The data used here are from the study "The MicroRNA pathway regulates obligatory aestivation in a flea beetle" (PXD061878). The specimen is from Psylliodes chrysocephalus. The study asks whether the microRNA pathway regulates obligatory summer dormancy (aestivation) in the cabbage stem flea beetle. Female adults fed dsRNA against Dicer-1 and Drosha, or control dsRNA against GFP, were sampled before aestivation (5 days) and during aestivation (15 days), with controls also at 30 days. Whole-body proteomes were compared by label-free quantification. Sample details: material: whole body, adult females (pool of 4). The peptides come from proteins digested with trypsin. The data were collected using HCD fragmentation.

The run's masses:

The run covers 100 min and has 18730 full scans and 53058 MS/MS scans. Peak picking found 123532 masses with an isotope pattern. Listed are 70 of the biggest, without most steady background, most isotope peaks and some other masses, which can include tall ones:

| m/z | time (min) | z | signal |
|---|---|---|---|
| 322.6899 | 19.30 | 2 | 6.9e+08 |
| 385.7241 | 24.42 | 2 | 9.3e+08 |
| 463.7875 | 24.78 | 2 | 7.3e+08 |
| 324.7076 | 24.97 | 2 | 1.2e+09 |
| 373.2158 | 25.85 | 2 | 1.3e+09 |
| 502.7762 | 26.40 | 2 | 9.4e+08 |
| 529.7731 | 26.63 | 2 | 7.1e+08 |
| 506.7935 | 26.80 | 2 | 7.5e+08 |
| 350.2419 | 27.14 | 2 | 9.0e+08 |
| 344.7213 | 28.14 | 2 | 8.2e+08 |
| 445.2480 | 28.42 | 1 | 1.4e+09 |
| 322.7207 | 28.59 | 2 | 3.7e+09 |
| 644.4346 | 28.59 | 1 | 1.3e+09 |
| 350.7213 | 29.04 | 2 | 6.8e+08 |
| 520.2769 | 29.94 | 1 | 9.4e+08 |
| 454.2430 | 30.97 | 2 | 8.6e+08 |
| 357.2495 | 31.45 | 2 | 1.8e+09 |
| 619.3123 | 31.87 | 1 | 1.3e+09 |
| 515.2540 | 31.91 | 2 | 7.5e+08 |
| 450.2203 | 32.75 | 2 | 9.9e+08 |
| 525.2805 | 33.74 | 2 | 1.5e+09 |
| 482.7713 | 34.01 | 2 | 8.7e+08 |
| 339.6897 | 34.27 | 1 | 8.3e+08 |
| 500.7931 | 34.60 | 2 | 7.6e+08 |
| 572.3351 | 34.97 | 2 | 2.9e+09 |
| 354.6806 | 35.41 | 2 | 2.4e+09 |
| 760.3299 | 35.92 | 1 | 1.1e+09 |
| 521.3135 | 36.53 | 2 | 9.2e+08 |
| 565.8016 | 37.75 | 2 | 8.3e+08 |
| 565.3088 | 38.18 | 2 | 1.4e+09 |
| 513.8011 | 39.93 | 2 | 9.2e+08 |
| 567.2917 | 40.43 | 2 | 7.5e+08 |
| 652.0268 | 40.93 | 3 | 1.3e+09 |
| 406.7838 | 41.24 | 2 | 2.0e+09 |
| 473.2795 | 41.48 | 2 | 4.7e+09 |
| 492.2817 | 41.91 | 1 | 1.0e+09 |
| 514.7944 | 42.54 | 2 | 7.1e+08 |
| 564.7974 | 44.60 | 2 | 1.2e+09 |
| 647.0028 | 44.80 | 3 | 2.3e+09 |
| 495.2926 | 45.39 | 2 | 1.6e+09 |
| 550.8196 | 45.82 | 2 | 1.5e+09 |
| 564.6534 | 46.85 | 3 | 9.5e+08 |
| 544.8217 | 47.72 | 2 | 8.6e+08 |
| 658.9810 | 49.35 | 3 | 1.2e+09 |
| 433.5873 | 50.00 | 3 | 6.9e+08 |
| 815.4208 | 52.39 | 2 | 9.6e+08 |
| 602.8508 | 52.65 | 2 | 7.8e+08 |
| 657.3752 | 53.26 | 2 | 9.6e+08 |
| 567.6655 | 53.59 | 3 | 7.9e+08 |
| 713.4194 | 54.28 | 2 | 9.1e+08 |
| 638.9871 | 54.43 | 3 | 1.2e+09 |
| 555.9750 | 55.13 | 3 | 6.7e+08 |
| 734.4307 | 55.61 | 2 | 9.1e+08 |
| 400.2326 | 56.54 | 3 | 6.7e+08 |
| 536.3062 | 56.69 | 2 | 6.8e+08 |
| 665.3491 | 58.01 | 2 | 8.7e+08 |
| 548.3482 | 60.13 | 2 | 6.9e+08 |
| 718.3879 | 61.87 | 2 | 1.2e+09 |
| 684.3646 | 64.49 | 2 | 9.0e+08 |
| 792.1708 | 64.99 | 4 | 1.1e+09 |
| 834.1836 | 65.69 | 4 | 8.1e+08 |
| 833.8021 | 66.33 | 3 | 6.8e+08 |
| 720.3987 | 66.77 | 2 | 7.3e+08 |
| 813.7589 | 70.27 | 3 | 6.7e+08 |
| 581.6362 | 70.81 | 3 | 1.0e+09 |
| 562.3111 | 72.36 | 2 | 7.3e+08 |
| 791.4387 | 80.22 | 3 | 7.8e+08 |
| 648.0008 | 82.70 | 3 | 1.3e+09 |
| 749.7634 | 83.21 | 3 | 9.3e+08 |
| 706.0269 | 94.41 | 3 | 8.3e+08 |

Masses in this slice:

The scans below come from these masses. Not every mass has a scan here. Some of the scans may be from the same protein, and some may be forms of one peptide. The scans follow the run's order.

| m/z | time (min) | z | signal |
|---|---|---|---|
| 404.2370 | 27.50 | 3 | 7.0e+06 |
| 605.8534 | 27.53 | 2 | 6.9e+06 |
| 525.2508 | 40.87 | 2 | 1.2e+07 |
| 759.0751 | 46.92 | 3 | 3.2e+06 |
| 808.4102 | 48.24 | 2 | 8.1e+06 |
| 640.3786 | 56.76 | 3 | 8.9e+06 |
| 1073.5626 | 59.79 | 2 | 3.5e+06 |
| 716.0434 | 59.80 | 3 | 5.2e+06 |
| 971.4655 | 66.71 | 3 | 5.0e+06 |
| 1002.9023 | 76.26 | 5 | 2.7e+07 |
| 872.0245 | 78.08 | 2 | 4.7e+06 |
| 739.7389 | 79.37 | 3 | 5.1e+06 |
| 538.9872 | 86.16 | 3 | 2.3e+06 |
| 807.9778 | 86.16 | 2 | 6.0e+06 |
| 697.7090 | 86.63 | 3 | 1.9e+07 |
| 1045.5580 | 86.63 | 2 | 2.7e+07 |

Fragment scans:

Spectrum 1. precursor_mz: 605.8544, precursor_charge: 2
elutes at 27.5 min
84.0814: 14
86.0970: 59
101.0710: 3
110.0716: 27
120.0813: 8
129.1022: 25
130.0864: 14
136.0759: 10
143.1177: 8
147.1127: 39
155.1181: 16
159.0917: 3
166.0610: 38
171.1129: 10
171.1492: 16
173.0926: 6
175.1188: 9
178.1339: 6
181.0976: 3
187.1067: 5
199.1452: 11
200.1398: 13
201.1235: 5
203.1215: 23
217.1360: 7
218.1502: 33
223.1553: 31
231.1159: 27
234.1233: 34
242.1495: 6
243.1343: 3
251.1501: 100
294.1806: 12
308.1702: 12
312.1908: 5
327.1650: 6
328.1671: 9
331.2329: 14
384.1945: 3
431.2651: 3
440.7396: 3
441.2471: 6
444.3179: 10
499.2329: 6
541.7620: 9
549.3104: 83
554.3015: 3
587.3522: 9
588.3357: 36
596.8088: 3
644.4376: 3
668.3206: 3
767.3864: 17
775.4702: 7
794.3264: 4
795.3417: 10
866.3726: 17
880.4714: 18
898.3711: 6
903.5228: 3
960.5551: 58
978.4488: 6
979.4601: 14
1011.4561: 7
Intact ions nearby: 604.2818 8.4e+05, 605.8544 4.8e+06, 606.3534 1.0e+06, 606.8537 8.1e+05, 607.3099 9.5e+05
Best match: LHGQMTVLLAK
Confidence in the match: 0.99
From: glutathione transferase (PSYICH_LOCUS2885, A0A9P0CJN4)
Identified fragments:
84.08  imm. K-NH3
86.10  imm. L/I
101.07  imm. Q
110.07  imm. H
129.10  y1-H2O
130.09  y1-NH3
147.11  y1
200.14  y2-H2O
201.12  y2-NH3
218.15  y2
223.16  a2
251.15  b2
308.17  b3
331.23  y3
384.19  b7++
440.74  b8++
444.32  y4
549.31  y10++
644.44  y6
668.32  b6
767.39  b7
775.47  y7
880.47  b8
960.56  y9

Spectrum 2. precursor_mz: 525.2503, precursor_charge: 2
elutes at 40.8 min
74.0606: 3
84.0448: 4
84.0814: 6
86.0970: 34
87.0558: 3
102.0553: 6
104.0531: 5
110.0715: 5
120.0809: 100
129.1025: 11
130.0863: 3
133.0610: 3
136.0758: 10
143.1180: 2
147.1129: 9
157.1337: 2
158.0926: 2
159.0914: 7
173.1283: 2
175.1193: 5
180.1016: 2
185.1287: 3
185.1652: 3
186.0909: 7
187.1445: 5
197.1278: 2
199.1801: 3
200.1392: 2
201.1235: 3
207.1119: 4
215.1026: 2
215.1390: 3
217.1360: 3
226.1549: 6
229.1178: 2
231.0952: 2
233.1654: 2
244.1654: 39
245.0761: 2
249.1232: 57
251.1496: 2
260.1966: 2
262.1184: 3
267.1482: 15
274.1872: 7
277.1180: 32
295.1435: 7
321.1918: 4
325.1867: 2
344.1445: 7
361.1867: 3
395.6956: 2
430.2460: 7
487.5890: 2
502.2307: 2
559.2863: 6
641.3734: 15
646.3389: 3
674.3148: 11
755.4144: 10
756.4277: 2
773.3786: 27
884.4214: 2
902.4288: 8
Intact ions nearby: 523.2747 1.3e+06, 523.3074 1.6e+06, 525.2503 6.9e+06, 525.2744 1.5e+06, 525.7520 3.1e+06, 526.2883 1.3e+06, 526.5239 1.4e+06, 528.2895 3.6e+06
Best match: FEVDEWPK
Confidence in the match: 0.99
From: glutathione transferase (PSYICH_LOCUS2885, A0A9P0CJN4)
Identified fragments:
84.04  imm. E-H2O
84.08  imm. K-NH3
102.06  imm. E
120.08  imm. F
129.10  y1-H2O
130.09  y1-NH3
147.11  y1
159.09  imm. W
201.12  internal EV-CO
215.10  internal VD
226.15  y2-H2O
229.12  internal EV
244.17  y2
245.08  internal DE
249.12  a2
277.12  b2
344.14  internal EVD
430.25  y3
559.29  y4
674.31  y5
773.38  y6
884.42  y7-H2O
902.43  y7

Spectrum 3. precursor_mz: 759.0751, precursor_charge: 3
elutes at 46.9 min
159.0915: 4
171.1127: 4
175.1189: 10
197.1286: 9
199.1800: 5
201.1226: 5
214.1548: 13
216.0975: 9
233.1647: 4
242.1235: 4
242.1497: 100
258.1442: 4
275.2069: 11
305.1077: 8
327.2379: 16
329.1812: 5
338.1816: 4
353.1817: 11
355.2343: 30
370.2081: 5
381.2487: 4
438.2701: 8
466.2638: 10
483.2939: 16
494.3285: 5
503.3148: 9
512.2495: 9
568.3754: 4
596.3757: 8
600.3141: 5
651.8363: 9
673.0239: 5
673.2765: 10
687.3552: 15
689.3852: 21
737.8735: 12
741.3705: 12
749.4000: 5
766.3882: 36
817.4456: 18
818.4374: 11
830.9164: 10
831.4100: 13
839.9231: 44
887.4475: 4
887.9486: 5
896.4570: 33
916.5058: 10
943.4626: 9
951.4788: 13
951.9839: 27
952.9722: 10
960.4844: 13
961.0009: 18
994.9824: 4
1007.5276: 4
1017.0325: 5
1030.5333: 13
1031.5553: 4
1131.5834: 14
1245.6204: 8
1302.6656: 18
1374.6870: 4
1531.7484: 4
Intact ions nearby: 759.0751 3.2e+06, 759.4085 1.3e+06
Best match: AGIIQLFGTAGNTNVQGEEVKK as its M+1 isotope
Confidence in the match: 0.99
From: Fructose-1,6-bisphosphatase isozyme 2 (PSYICH_LOCUS1539, A0A9P0CK28)
Identified fragments:
171.11  internal GI
214.15  a3
216.10  internal NT
242.15  b3
275.21  y2
327.24  a4
355.23  b4
466.26  b5-NH3
483.29  b5
503.31  y4
596.38  b6
651.84  y12++
687.36  y13++
689.39  y6
737.87  y14++
766.39  y15++
817.45  y7
830.92  y16-H2O++
831.41  y16-NH3++
839.92  y16++
887.45  y17-H2O++
887.95  y17-NH3++
896.46  y17++
916.51  y8
951.48  y18-H2O++
951.98  y18-NH3++
960.48  y18++
1017.03  y19++
1030.53  y9
1131.58  y10
1245.62  y11
1302.67  y12
1531.75  y15

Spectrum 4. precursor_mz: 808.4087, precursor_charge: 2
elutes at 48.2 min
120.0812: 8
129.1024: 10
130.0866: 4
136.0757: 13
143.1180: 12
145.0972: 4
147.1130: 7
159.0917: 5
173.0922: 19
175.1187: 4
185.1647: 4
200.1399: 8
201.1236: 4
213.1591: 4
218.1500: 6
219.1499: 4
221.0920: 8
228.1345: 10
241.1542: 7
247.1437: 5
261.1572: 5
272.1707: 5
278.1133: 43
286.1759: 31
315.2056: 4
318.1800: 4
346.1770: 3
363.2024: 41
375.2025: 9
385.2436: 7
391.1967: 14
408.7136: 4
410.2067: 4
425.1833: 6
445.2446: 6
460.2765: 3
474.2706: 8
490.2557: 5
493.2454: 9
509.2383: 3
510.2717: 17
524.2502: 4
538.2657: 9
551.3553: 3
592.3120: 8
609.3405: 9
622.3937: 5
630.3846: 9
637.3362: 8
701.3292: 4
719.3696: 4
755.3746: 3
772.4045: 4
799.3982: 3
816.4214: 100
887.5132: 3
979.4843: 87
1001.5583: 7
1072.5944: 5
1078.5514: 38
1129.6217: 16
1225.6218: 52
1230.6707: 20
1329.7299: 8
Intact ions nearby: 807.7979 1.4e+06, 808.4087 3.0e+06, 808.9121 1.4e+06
Best match: YGGIFVYPATTSSPR
Confidence in the match: 0.99
From: Fructose-1,6-bisphosphatase isozyme 2 (PSYICH_LOCUS1539, A0A9P0CK28)
Identified fragments:
120.08  imm. F
136.08  imm. Y
145.10  internal AT-CO
173.09  internal AT
175.12  y1
219.15  internal FV-CO
221.09  b2
228.13  internal GGI
247.14  internal FV
261.16  internal IF
272.17  y2
278.11  b3
318.18  internal GIF
363.20  a4
375.20  internal GGIF
391.20  b4
408.71  y8++
410.21  internal FVY
510.27  a5
538.27  b5
609.34  a6
637.34  b6
719.37  y7
799.40  p-H2O++
816.42  y8
979.48  y9
1078.55  y10
1225.62  y11

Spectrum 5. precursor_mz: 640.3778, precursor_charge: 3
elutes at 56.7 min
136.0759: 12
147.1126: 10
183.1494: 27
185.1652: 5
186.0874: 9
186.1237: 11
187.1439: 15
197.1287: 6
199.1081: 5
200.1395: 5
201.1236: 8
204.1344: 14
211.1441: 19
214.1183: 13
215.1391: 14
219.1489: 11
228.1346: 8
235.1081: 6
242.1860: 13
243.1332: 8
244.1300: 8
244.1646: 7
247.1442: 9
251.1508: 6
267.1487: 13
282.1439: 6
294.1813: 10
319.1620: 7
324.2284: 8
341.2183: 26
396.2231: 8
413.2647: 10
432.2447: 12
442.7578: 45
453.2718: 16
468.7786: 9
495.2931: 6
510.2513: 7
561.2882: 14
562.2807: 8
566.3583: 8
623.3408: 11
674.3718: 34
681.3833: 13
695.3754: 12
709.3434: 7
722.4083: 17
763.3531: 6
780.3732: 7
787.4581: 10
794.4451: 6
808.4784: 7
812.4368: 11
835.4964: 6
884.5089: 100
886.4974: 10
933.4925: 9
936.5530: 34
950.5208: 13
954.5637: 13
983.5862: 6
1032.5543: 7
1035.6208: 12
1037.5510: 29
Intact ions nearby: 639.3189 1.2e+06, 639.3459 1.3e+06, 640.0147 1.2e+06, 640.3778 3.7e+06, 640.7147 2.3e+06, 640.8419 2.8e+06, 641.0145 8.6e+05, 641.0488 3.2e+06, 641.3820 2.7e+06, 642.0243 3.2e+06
Best match: IKPTTPLGQVPILEIDGK
Confidence in the match: 0.99
From: glutathione transferase (PSYICH_LOCUS2885, A0A9P0CJN4)
Identified fragments:
147.11  y1
183.15  internal PL-CO
186.09  internal GQ
186.12  y2-H2O
197.13  internal VP
199.11  internal PT
200.14  internal QV-CO
204.13  y2
211.14  internal PL
215.14  internal LE-CO
228.13  internal QV
242.19  b2
243.13  internal LE
319.16  y3
324.23  internal PIL
396.22  internal PLGQ
432.24  y4
442.76  y8++
453.27  internal PILE
468.78  b9++
495.29  internal PLGQV
561.29  y5
566.36  internal PILEI
674.37  y6
681.38  y13-NH3++
787.46  y7
884.51  y8
936.55  b9
983.59  y9
1035.62  b10

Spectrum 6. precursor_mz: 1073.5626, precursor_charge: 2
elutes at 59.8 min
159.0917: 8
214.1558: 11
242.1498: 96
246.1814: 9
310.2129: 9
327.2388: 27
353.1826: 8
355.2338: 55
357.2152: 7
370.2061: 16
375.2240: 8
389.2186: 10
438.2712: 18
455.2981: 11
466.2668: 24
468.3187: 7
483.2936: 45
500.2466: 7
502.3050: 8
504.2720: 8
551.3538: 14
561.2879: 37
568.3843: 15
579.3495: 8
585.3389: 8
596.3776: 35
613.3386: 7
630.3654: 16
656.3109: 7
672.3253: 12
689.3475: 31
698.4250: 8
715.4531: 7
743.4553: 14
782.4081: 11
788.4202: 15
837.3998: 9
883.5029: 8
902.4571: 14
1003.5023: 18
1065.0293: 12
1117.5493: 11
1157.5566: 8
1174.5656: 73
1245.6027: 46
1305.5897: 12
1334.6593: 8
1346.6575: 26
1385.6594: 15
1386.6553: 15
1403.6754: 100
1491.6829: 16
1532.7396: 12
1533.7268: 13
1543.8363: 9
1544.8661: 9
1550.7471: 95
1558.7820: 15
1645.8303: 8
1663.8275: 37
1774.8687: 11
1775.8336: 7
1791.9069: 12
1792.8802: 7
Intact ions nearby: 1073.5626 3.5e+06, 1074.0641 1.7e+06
Best match: AGIIQLFGTAGNTNVQGEEVK
Confidence in the match: 0.99
From: Fructose-1,6-bisphosphatase isozyme 2 (PSYICH_LOCUS1539, A0A9P0CK28)
Identified fragments:
214.16  a3
242.15  b3
246.18  y2
327.24  a4
355.23  b4
357.22  y3-H2O
375.22  y3
389.22  internal QLF
455.30  a5
466.27  b5-NH3
468.32  internal IIQL
483.29  b5
502.31  internal IQLF
504.27  y4
561.29  y5
568.38  a6
579.35  b6-NH3
596.38  b6
672.33  y6-NH3
689.35  y6
788.42  y7
883.50  b9-H2O
902.46  y8
1003.50  y9
1117.55  y10
1174.57  y11
1245.60  y12
1346.66  y13
1385.66  y14-H2O
1386.66  y14-NH3
1403.68  y14
1532.74  y15-H2O
1533.73  y15-NH3
1550.75  y15
1645.83  y16-H2O
1663.83  y16
1774.87  y17-NH3

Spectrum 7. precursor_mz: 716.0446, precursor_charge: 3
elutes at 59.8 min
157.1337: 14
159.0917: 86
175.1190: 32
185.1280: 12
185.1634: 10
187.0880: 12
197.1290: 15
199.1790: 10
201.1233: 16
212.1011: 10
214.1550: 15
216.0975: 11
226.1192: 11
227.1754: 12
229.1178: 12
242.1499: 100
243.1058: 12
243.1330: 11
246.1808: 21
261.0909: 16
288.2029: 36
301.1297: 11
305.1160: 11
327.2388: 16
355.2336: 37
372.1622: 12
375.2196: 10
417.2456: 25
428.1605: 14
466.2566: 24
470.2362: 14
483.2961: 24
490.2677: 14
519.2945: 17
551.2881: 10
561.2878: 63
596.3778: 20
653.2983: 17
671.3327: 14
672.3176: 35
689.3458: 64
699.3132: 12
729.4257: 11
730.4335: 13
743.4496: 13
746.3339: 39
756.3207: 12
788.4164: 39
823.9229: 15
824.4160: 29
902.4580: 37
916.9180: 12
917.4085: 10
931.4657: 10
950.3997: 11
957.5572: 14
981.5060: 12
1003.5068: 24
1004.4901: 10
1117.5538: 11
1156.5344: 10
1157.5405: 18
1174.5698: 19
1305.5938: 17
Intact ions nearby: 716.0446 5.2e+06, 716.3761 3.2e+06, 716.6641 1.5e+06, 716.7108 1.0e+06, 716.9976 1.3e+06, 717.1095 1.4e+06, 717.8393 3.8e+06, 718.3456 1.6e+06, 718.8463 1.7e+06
The same neutral mass as scan 6, in a different charge state and at about the same time. The peaks in common include that scan's y3, y5, y6, y7, y8, y9, y10 and y11.
Best match: AGIIQLFGTAGNTNVQGEEVK
Confidence in the match: 0.99
From: Fructose-1,6-bisphosphatase isozyme 2 (PSYICH_LOCUS1539, A0A9P0CK28)
Identified fragments:
199.18  internal II-CO
201.12  internal EV-CO
214.16  a3
216.10  internal NT
227.18  internal II
229.12  internal EV
242.15  b3
246.18  y2
327.24  a4
355.23  b4
375.22  y3
483.30  b5
561.29  y5
596.38  b6
671.33  y6-H2O
672.32  y6-NH3
689.35  y6
743.45  b7
788.42  y7
902.46  y8
1003.51  y9
1117.55  y10
1157.54  y11-NH3
1174.57  y11

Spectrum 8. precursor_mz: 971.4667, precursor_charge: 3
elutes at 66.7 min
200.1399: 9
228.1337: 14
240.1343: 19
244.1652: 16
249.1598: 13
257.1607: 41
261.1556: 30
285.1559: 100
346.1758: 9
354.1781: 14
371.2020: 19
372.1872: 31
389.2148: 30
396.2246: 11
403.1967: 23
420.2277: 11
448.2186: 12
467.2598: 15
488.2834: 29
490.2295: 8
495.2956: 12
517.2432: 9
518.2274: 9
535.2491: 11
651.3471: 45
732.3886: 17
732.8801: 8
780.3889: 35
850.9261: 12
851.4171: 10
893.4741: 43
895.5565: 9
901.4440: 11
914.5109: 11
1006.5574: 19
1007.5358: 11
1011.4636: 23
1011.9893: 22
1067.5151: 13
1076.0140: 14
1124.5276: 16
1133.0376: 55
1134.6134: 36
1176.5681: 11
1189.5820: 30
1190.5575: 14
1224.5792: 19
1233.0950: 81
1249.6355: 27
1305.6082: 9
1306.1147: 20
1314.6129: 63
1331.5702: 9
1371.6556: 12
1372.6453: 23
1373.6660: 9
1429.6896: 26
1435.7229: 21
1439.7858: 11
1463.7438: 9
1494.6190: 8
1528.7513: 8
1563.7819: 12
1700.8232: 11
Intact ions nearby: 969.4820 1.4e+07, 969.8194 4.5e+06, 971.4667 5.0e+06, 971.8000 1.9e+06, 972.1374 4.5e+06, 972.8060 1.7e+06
Best match: GNIYSINEGYTHQWDGAILEYVQNK
Confidence in the match: 0.99
From: Fructose-1,6-bisphosphatase isozyme 2 (PSYICH_LOCUS1539, A0A9P0CK28)
Identified fragments:
200.14  internal NI-CO
228.13  internal NI
257.16  a3
261.16  y2
285.16  b3
371.20  y3-H2O
372.19  y3-NH3
389.21  y3
420.23  a4
448.22  b4
488.28  y4
517.24  b5-H2O
518.23  b5-NH3
535.25  b5
651.35  y5
780.39  y6
850.93  y14++
893.47  y7
901.44  y15++
1006.56  y8
1076.01  y18++
1124.53  y19-NH3++
1133.04  y19++
1134.61  y10
1189.58  y20++
1224.58  y21-NH3++
1233.10  y21++
1249.64  y11
1305.61  y22-H2O++
1306.11  y22-NH3++
1314.61  y22++
1435.72  y12
1563.78  y13
1700.82  y14

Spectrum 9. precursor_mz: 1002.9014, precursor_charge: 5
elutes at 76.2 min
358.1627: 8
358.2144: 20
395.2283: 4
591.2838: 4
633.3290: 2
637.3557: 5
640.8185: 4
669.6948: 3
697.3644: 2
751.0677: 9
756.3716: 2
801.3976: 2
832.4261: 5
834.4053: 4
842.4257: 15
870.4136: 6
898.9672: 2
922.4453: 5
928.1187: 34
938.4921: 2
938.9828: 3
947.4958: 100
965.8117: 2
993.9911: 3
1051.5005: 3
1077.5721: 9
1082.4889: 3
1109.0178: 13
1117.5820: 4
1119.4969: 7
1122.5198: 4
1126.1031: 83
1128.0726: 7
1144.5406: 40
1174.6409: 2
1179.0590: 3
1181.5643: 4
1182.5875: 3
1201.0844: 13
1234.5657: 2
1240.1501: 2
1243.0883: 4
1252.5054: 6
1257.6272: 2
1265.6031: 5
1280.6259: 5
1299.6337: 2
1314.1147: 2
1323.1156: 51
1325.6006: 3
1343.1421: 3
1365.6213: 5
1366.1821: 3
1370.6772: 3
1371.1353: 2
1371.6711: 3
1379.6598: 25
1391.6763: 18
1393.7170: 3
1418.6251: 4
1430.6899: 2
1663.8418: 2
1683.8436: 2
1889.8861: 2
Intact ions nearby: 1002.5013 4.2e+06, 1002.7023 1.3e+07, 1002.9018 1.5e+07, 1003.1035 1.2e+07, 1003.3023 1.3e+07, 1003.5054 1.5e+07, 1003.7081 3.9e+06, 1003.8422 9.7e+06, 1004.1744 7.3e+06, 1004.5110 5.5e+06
Best match: unidentified

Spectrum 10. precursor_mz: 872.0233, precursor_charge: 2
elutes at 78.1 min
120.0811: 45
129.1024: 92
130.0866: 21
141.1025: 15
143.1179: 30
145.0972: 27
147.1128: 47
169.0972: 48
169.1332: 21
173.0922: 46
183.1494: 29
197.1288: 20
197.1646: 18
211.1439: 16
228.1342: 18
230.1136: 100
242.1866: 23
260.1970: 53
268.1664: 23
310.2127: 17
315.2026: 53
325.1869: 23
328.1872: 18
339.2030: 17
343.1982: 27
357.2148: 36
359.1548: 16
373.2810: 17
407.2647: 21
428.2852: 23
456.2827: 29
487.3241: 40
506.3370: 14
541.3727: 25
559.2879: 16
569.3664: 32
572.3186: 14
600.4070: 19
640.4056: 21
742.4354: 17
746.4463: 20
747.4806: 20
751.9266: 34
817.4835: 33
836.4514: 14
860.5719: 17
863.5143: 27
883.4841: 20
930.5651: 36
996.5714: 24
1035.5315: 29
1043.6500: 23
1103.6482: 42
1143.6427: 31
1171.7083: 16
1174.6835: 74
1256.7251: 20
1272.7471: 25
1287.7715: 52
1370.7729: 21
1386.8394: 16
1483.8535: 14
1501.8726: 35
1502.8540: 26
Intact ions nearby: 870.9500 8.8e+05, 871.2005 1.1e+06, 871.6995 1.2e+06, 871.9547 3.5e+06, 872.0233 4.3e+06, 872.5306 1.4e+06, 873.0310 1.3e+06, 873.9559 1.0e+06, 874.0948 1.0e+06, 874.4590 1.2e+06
Best match: KLDVLANELFINLLK
Confidence in the match: 0.99
From: Fructose-1,6-bisphosphatase isozyme 2 (PSYICH_LOCUS1539, A0A9P0CK28)
Identified fragments:
120.08  imm. F
129.10  y1-H2O
130.09  y1-NH3
147.11  y1
228.13  internal IN
242.19  b2
260.20  y2
328.19  internal LDV
339.20  b3-H2O
357.21  b3
373.28  y3
428.29  a4
456.28  b4
487.32  y4
541.37  a5
569.37  b5
572.32  b10++
600.41  y5
640.41  b6
742.44  b13++
747.48  y6
863.51  p-NH3++
883.48  b8
996.57  b9
1103.65  y9
1143.64  b10
1174.68  y10
1256.73  b11
1287.77  y11
1370.77  b12
1386.84  y12
1483.85  b13
1501.87  y13

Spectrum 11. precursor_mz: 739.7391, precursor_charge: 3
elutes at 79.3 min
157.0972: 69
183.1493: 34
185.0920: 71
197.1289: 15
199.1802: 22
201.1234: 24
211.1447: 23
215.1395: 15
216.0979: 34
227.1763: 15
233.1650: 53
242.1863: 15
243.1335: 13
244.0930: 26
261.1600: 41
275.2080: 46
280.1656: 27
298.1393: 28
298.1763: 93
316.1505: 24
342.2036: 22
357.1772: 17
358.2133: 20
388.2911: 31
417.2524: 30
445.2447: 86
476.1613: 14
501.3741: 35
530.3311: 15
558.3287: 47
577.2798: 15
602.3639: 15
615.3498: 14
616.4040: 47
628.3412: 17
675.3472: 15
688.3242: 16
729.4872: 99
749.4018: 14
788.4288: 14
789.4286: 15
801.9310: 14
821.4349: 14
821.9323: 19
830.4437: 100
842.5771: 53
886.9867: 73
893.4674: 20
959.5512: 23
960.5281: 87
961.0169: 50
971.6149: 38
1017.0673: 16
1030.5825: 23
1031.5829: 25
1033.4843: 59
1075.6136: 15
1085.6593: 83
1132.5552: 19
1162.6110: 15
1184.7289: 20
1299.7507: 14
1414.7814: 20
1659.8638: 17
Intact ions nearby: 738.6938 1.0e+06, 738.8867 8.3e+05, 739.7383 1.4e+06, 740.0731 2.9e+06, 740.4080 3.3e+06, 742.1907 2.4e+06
Best match: SPIFLGSTDDVNEILDIIKK
Confidence in the match: 0.95
From: Fructose-1,6-bisphosphatase isozyme 2 (PSYICH_LOCUS1539, A0A9P0CK28)
Identified fragments:
157.10  a2
183.15  internal PI-CO
185.09  b2
199.18  internal IL-CO
211.14  internal PI
215.14  internal EI-CO
216.10  internal NE-CO
227.18  internal IL
233.17  internal IF-CO
242.19  internal IK
243.13  internal EI
244.09  internal NE
261.16  internal IF
275.21  y2
280.17  b3-H2O
298.18  b3
342.20  internal ILD
357.18  internal NEI
358.21  internal PIF
388.29  y3
417.25  a4
445.24  b4
501.37  y4
530.33  a5
558.33  b5
615.35  b6
616.40  y5
729.49  y6
801.93  y14++
821.43  y15-H2O++
821.93  y15-NH3++
830.44  y15++
842.58  y7
886.99  y16++
960.53  y17++
971.61  y8
1017.07  y18++
1033.48  b10
1085.66  y9
1132.56  b11
1184.73  y10
1299.75  y11
1414.78  y12

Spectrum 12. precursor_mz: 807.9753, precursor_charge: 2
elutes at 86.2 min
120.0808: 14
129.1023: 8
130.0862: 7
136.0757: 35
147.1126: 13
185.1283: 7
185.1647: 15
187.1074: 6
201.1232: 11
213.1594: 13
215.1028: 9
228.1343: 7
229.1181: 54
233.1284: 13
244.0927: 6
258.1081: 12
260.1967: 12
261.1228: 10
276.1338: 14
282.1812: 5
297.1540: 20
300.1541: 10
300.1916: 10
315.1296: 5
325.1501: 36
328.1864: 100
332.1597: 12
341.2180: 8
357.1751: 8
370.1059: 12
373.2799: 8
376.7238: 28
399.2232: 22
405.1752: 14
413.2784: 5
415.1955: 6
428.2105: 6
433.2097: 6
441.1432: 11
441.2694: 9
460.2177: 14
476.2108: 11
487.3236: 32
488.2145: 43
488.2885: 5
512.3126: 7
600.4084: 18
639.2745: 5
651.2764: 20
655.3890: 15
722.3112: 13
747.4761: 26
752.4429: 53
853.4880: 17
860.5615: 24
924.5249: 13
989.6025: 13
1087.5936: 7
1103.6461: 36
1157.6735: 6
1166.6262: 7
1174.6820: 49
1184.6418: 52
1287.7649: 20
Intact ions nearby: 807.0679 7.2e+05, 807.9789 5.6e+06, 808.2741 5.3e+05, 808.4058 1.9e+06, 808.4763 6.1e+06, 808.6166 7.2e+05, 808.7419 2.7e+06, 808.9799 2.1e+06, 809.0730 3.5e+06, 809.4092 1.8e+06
Relative to scan 10, the neutral mass is about 128.10 Da lighter. Shared peaks include scan 10's y2, y3, y4, y5, y6, y9, y10 and y11. Moved by the same mass: that scan's b3 to 229.12 (b2 here), b4 to 328.19 (b3 here), b5 to 441.27 (b4 here), b6 to 512.31 (b5 here).
Best match: LDVLANELFINLLK
Confidence in the match: 0.99
From: Fructose-1,6-bisphosphatase isozyme 2 (PSYICH_LOCUS1539, A0A9P0CK28)
Identified fragments:
120.08  imm. F
129.10  y1-H2O
130.09  y1-NH3
147.11  y1
185.13  internal LA
185.16  internal VL-CO
187.11  internal DV-CO
201.12  a2
213.16  internal VL
215.10  internal DV
228.13  internal IN
229.12  b2
244.09  internal NE
260.20  y2
300.19  a3
315.13  internal ANE
328.19  b3
341.22  internal INL
357.18  internal NEL
373.28  y3
399.22  internal DVLA
413.28  a4
428.21  internal LANE
441.27  b4
487.32  y4
488.29  internal LFIN
512.31  b5
600.41  y5
747.48  y6
860.56  y7
989.60  y8
1103.65  y9
1174.68  y10
1287.76  y11

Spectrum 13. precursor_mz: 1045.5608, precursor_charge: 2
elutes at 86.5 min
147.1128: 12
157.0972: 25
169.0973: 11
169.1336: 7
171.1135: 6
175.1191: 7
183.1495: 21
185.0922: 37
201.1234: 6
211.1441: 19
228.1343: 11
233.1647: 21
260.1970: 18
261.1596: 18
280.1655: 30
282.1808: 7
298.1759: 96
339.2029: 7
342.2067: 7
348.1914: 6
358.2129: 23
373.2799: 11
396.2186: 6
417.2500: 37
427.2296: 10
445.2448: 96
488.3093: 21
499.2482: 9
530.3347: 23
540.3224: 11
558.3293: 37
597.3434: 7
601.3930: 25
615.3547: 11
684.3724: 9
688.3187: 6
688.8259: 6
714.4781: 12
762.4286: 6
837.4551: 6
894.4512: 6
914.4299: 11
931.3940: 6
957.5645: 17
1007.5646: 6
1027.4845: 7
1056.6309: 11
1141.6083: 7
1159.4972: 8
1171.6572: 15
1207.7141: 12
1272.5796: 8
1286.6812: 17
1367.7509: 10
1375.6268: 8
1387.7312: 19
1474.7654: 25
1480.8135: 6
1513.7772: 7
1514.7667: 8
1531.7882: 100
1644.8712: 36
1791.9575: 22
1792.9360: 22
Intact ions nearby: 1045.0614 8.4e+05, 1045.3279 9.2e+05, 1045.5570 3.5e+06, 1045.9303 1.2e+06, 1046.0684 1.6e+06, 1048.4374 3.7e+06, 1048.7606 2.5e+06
Best match: SPIFLGSTDDVNEILDIIK as its M+1 isotope
Confidence in the match: 0.99
From: Fructose-1,6-bisphosphatase isozyme 2 (PSYICH_LOCUS1539, A0A9P0CK28)
Identified fragments:
147.11  y1
157.10  a2
171.11  internal LG
183.15  internal PI-CO
185.09  b2
211.14  internal PI
233.16  internal IF-CO
260.20  y2
261.16  internal IF
280.17  b3-H2O
298.18  b3
358.21  internal PIF
373.28  y3
417.25  a4
427.23  b4-H2O
445.24  b4
488.31  y4
530.33  a5
540.32  b5-H2O
558.33  b5
597.34  b6-H2O
601.39  y5
615.35  b6
684.37  b7-H2O
714.48  y6
957.56  y8
1056.63  y9
1171.66  y10
1286.68  y11
1375.63  b13
1387.73  y12
1474.77  y13
1513.78  y14-H2O
1514.77  y14-NH3
1531.79  y14
1644.87  y15

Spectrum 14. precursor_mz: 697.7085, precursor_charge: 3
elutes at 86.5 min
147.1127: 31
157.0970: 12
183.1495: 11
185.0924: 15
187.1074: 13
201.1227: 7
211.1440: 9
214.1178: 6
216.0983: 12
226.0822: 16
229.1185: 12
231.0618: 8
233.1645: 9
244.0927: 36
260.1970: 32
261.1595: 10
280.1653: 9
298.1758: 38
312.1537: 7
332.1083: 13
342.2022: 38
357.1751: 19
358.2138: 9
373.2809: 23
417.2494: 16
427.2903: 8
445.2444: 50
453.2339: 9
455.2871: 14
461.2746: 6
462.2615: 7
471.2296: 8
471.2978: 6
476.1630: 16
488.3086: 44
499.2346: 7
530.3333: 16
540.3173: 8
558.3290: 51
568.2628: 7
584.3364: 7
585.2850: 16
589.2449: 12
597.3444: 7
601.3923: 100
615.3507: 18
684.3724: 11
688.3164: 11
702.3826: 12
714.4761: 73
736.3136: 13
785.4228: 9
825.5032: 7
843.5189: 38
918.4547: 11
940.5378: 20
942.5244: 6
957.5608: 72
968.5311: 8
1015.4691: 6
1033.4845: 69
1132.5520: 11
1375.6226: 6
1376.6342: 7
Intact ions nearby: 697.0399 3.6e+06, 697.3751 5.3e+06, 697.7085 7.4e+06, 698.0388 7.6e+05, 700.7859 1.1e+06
Best match: SPIFLGSTDDVNEILDIIK as its M+2 isotope
Confidence in the match: 0.98
From: Fructose-1,6-bisphosphatase isozyme 2 (PSYICH_LOCUS1539, A0A9P0CK28)
Identified fragments:
147.11  y1
157.10  a2
183.15  internal PI-CO
185.09  b2
201.12  internal LD-CO
211.14  internal PI
214.12  internal VN
216.10  internal NE-CO
226.08  internal NE-H2O
229.12  internal LD
231.06  internal DD
233.16  internal IF-CO
244.09  internal NE
260.20  y2
261.16  internal IF
280.17  b3-H2O
298.18  b3
332.11  internal TDD
342.20  internal ILD
357.18  internal NEI
358.21  internal PIF
373.28  y3
417.25  a4
445.24  b4
455.29  internal ILDI
471.30  internal PIFL
488.31  y4
530.33  a5
540.32  b5-H2O
558.33  b5
597.34  b6-H2O
601.39  y5
615.35  b6
684.37  b7-H2O
702.38  b7
714.48  y6
785.42  b8-H2O
825.50  y7-H2O
843.52  y7
918.45  b9
940.54  y8-NH3
957.56  y8
1015.47  b10-H2O
1033.48  b10
1132.55  b11

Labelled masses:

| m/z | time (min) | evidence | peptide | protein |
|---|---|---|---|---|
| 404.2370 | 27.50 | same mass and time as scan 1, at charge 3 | LHGQMTVLLAK | glutathione transferase (A0A9P0CJN4) |
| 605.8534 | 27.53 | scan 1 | LHGQMTVLLAK | glutathione transferase (A0A9P0CJN4) |
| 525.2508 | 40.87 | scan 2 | FEVDEWPK | glutathione transferase (A0A9P0CJN4) |
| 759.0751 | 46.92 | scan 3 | AGIIQLFGTAGNTNVQGEEVKK as its M+1 isotope | Fructose-1,6-bisphosphatase isozyme 2 (A0A9P0CK28) |
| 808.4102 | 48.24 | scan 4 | YGGIFVYPATTSSPR | Fructose-1,6-bisphosphatase isozyme 2 (A0A9P0CK28) |
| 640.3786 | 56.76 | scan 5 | IKPTTPLGQVPILEIDGK | glutathione transferase (A0A9P0CJN4) |
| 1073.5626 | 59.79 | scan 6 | AGIIQLFGTAGNTNVQGEEVK | Fructose-1,6-bisphosphatase isozyme 2 (A0A9P0CK28) |
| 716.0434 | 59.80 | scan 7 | AGIIQLFGTAGNTNVQGEEVK | Fructose-1,6-bisphosphatase isozyme 2 (A0A9P0CK28) |
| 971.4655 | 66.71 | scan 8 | GNIYSINEGYTHQWDGAILEYVQNK | Fructose-1,6-bisphosphatase isozyme 2 (A0A9P0CK28) |
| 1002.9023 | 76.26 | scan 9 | unassigned | - |
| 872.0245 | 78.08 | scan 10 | KLDVLANELFINLLK | Fructose-1,6-bisphosphatase isozyme 2 (A0A9P0CK28) |
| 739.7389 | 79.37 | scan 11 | SPIFLGSTDDVNEILDIIKK | Fructose-1,6-bisphosphatase isozyme 2 (A0A9P0CK28) |
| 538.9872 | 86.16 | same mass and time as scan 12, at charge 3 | LDVLANELFINLLK | Fructose-1,6-bisphosphatase isozyme 2 (A0A9P0CK28) |
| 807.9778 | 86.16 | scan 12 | LDVLANELFINLLK | Fructose-1,6-bisphosphatase isozyme 2 (A0A9P0CK28) |
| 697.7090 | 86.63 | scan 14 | SPIFLGSTDDVNEILDIIK as its M+2 isotope | Fructose-1,6-bisphosphatase isozyme 2 (A0A9P0CK28) |
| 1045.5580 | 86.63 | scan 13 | SPIFLGSTDDVNEILDIIK as its M+1 isotope | Fructose-1,6-bisphosphatase isozyme 2 (A0A9P0CK28) |

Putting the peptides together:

- Scans 1, 2 and 5: 3 peptides of glutathione transferase (PSYICH_LOCUS2885, A0A9P0CJN4). These scans cover residues 35-60 and 122-132 of its 213 residues.
- Scans 3, 4, 6, 7, 8, 10, 11, 12, 13 and 14: 8 peptides of Fructose-1,6-bisphosphatase isozyme 2 (PSYICH_LOCUS1539, A0A9P0CK28). These scans cover residues 51-86, 206-230, 257-271 and 313-332 of its 337 residues.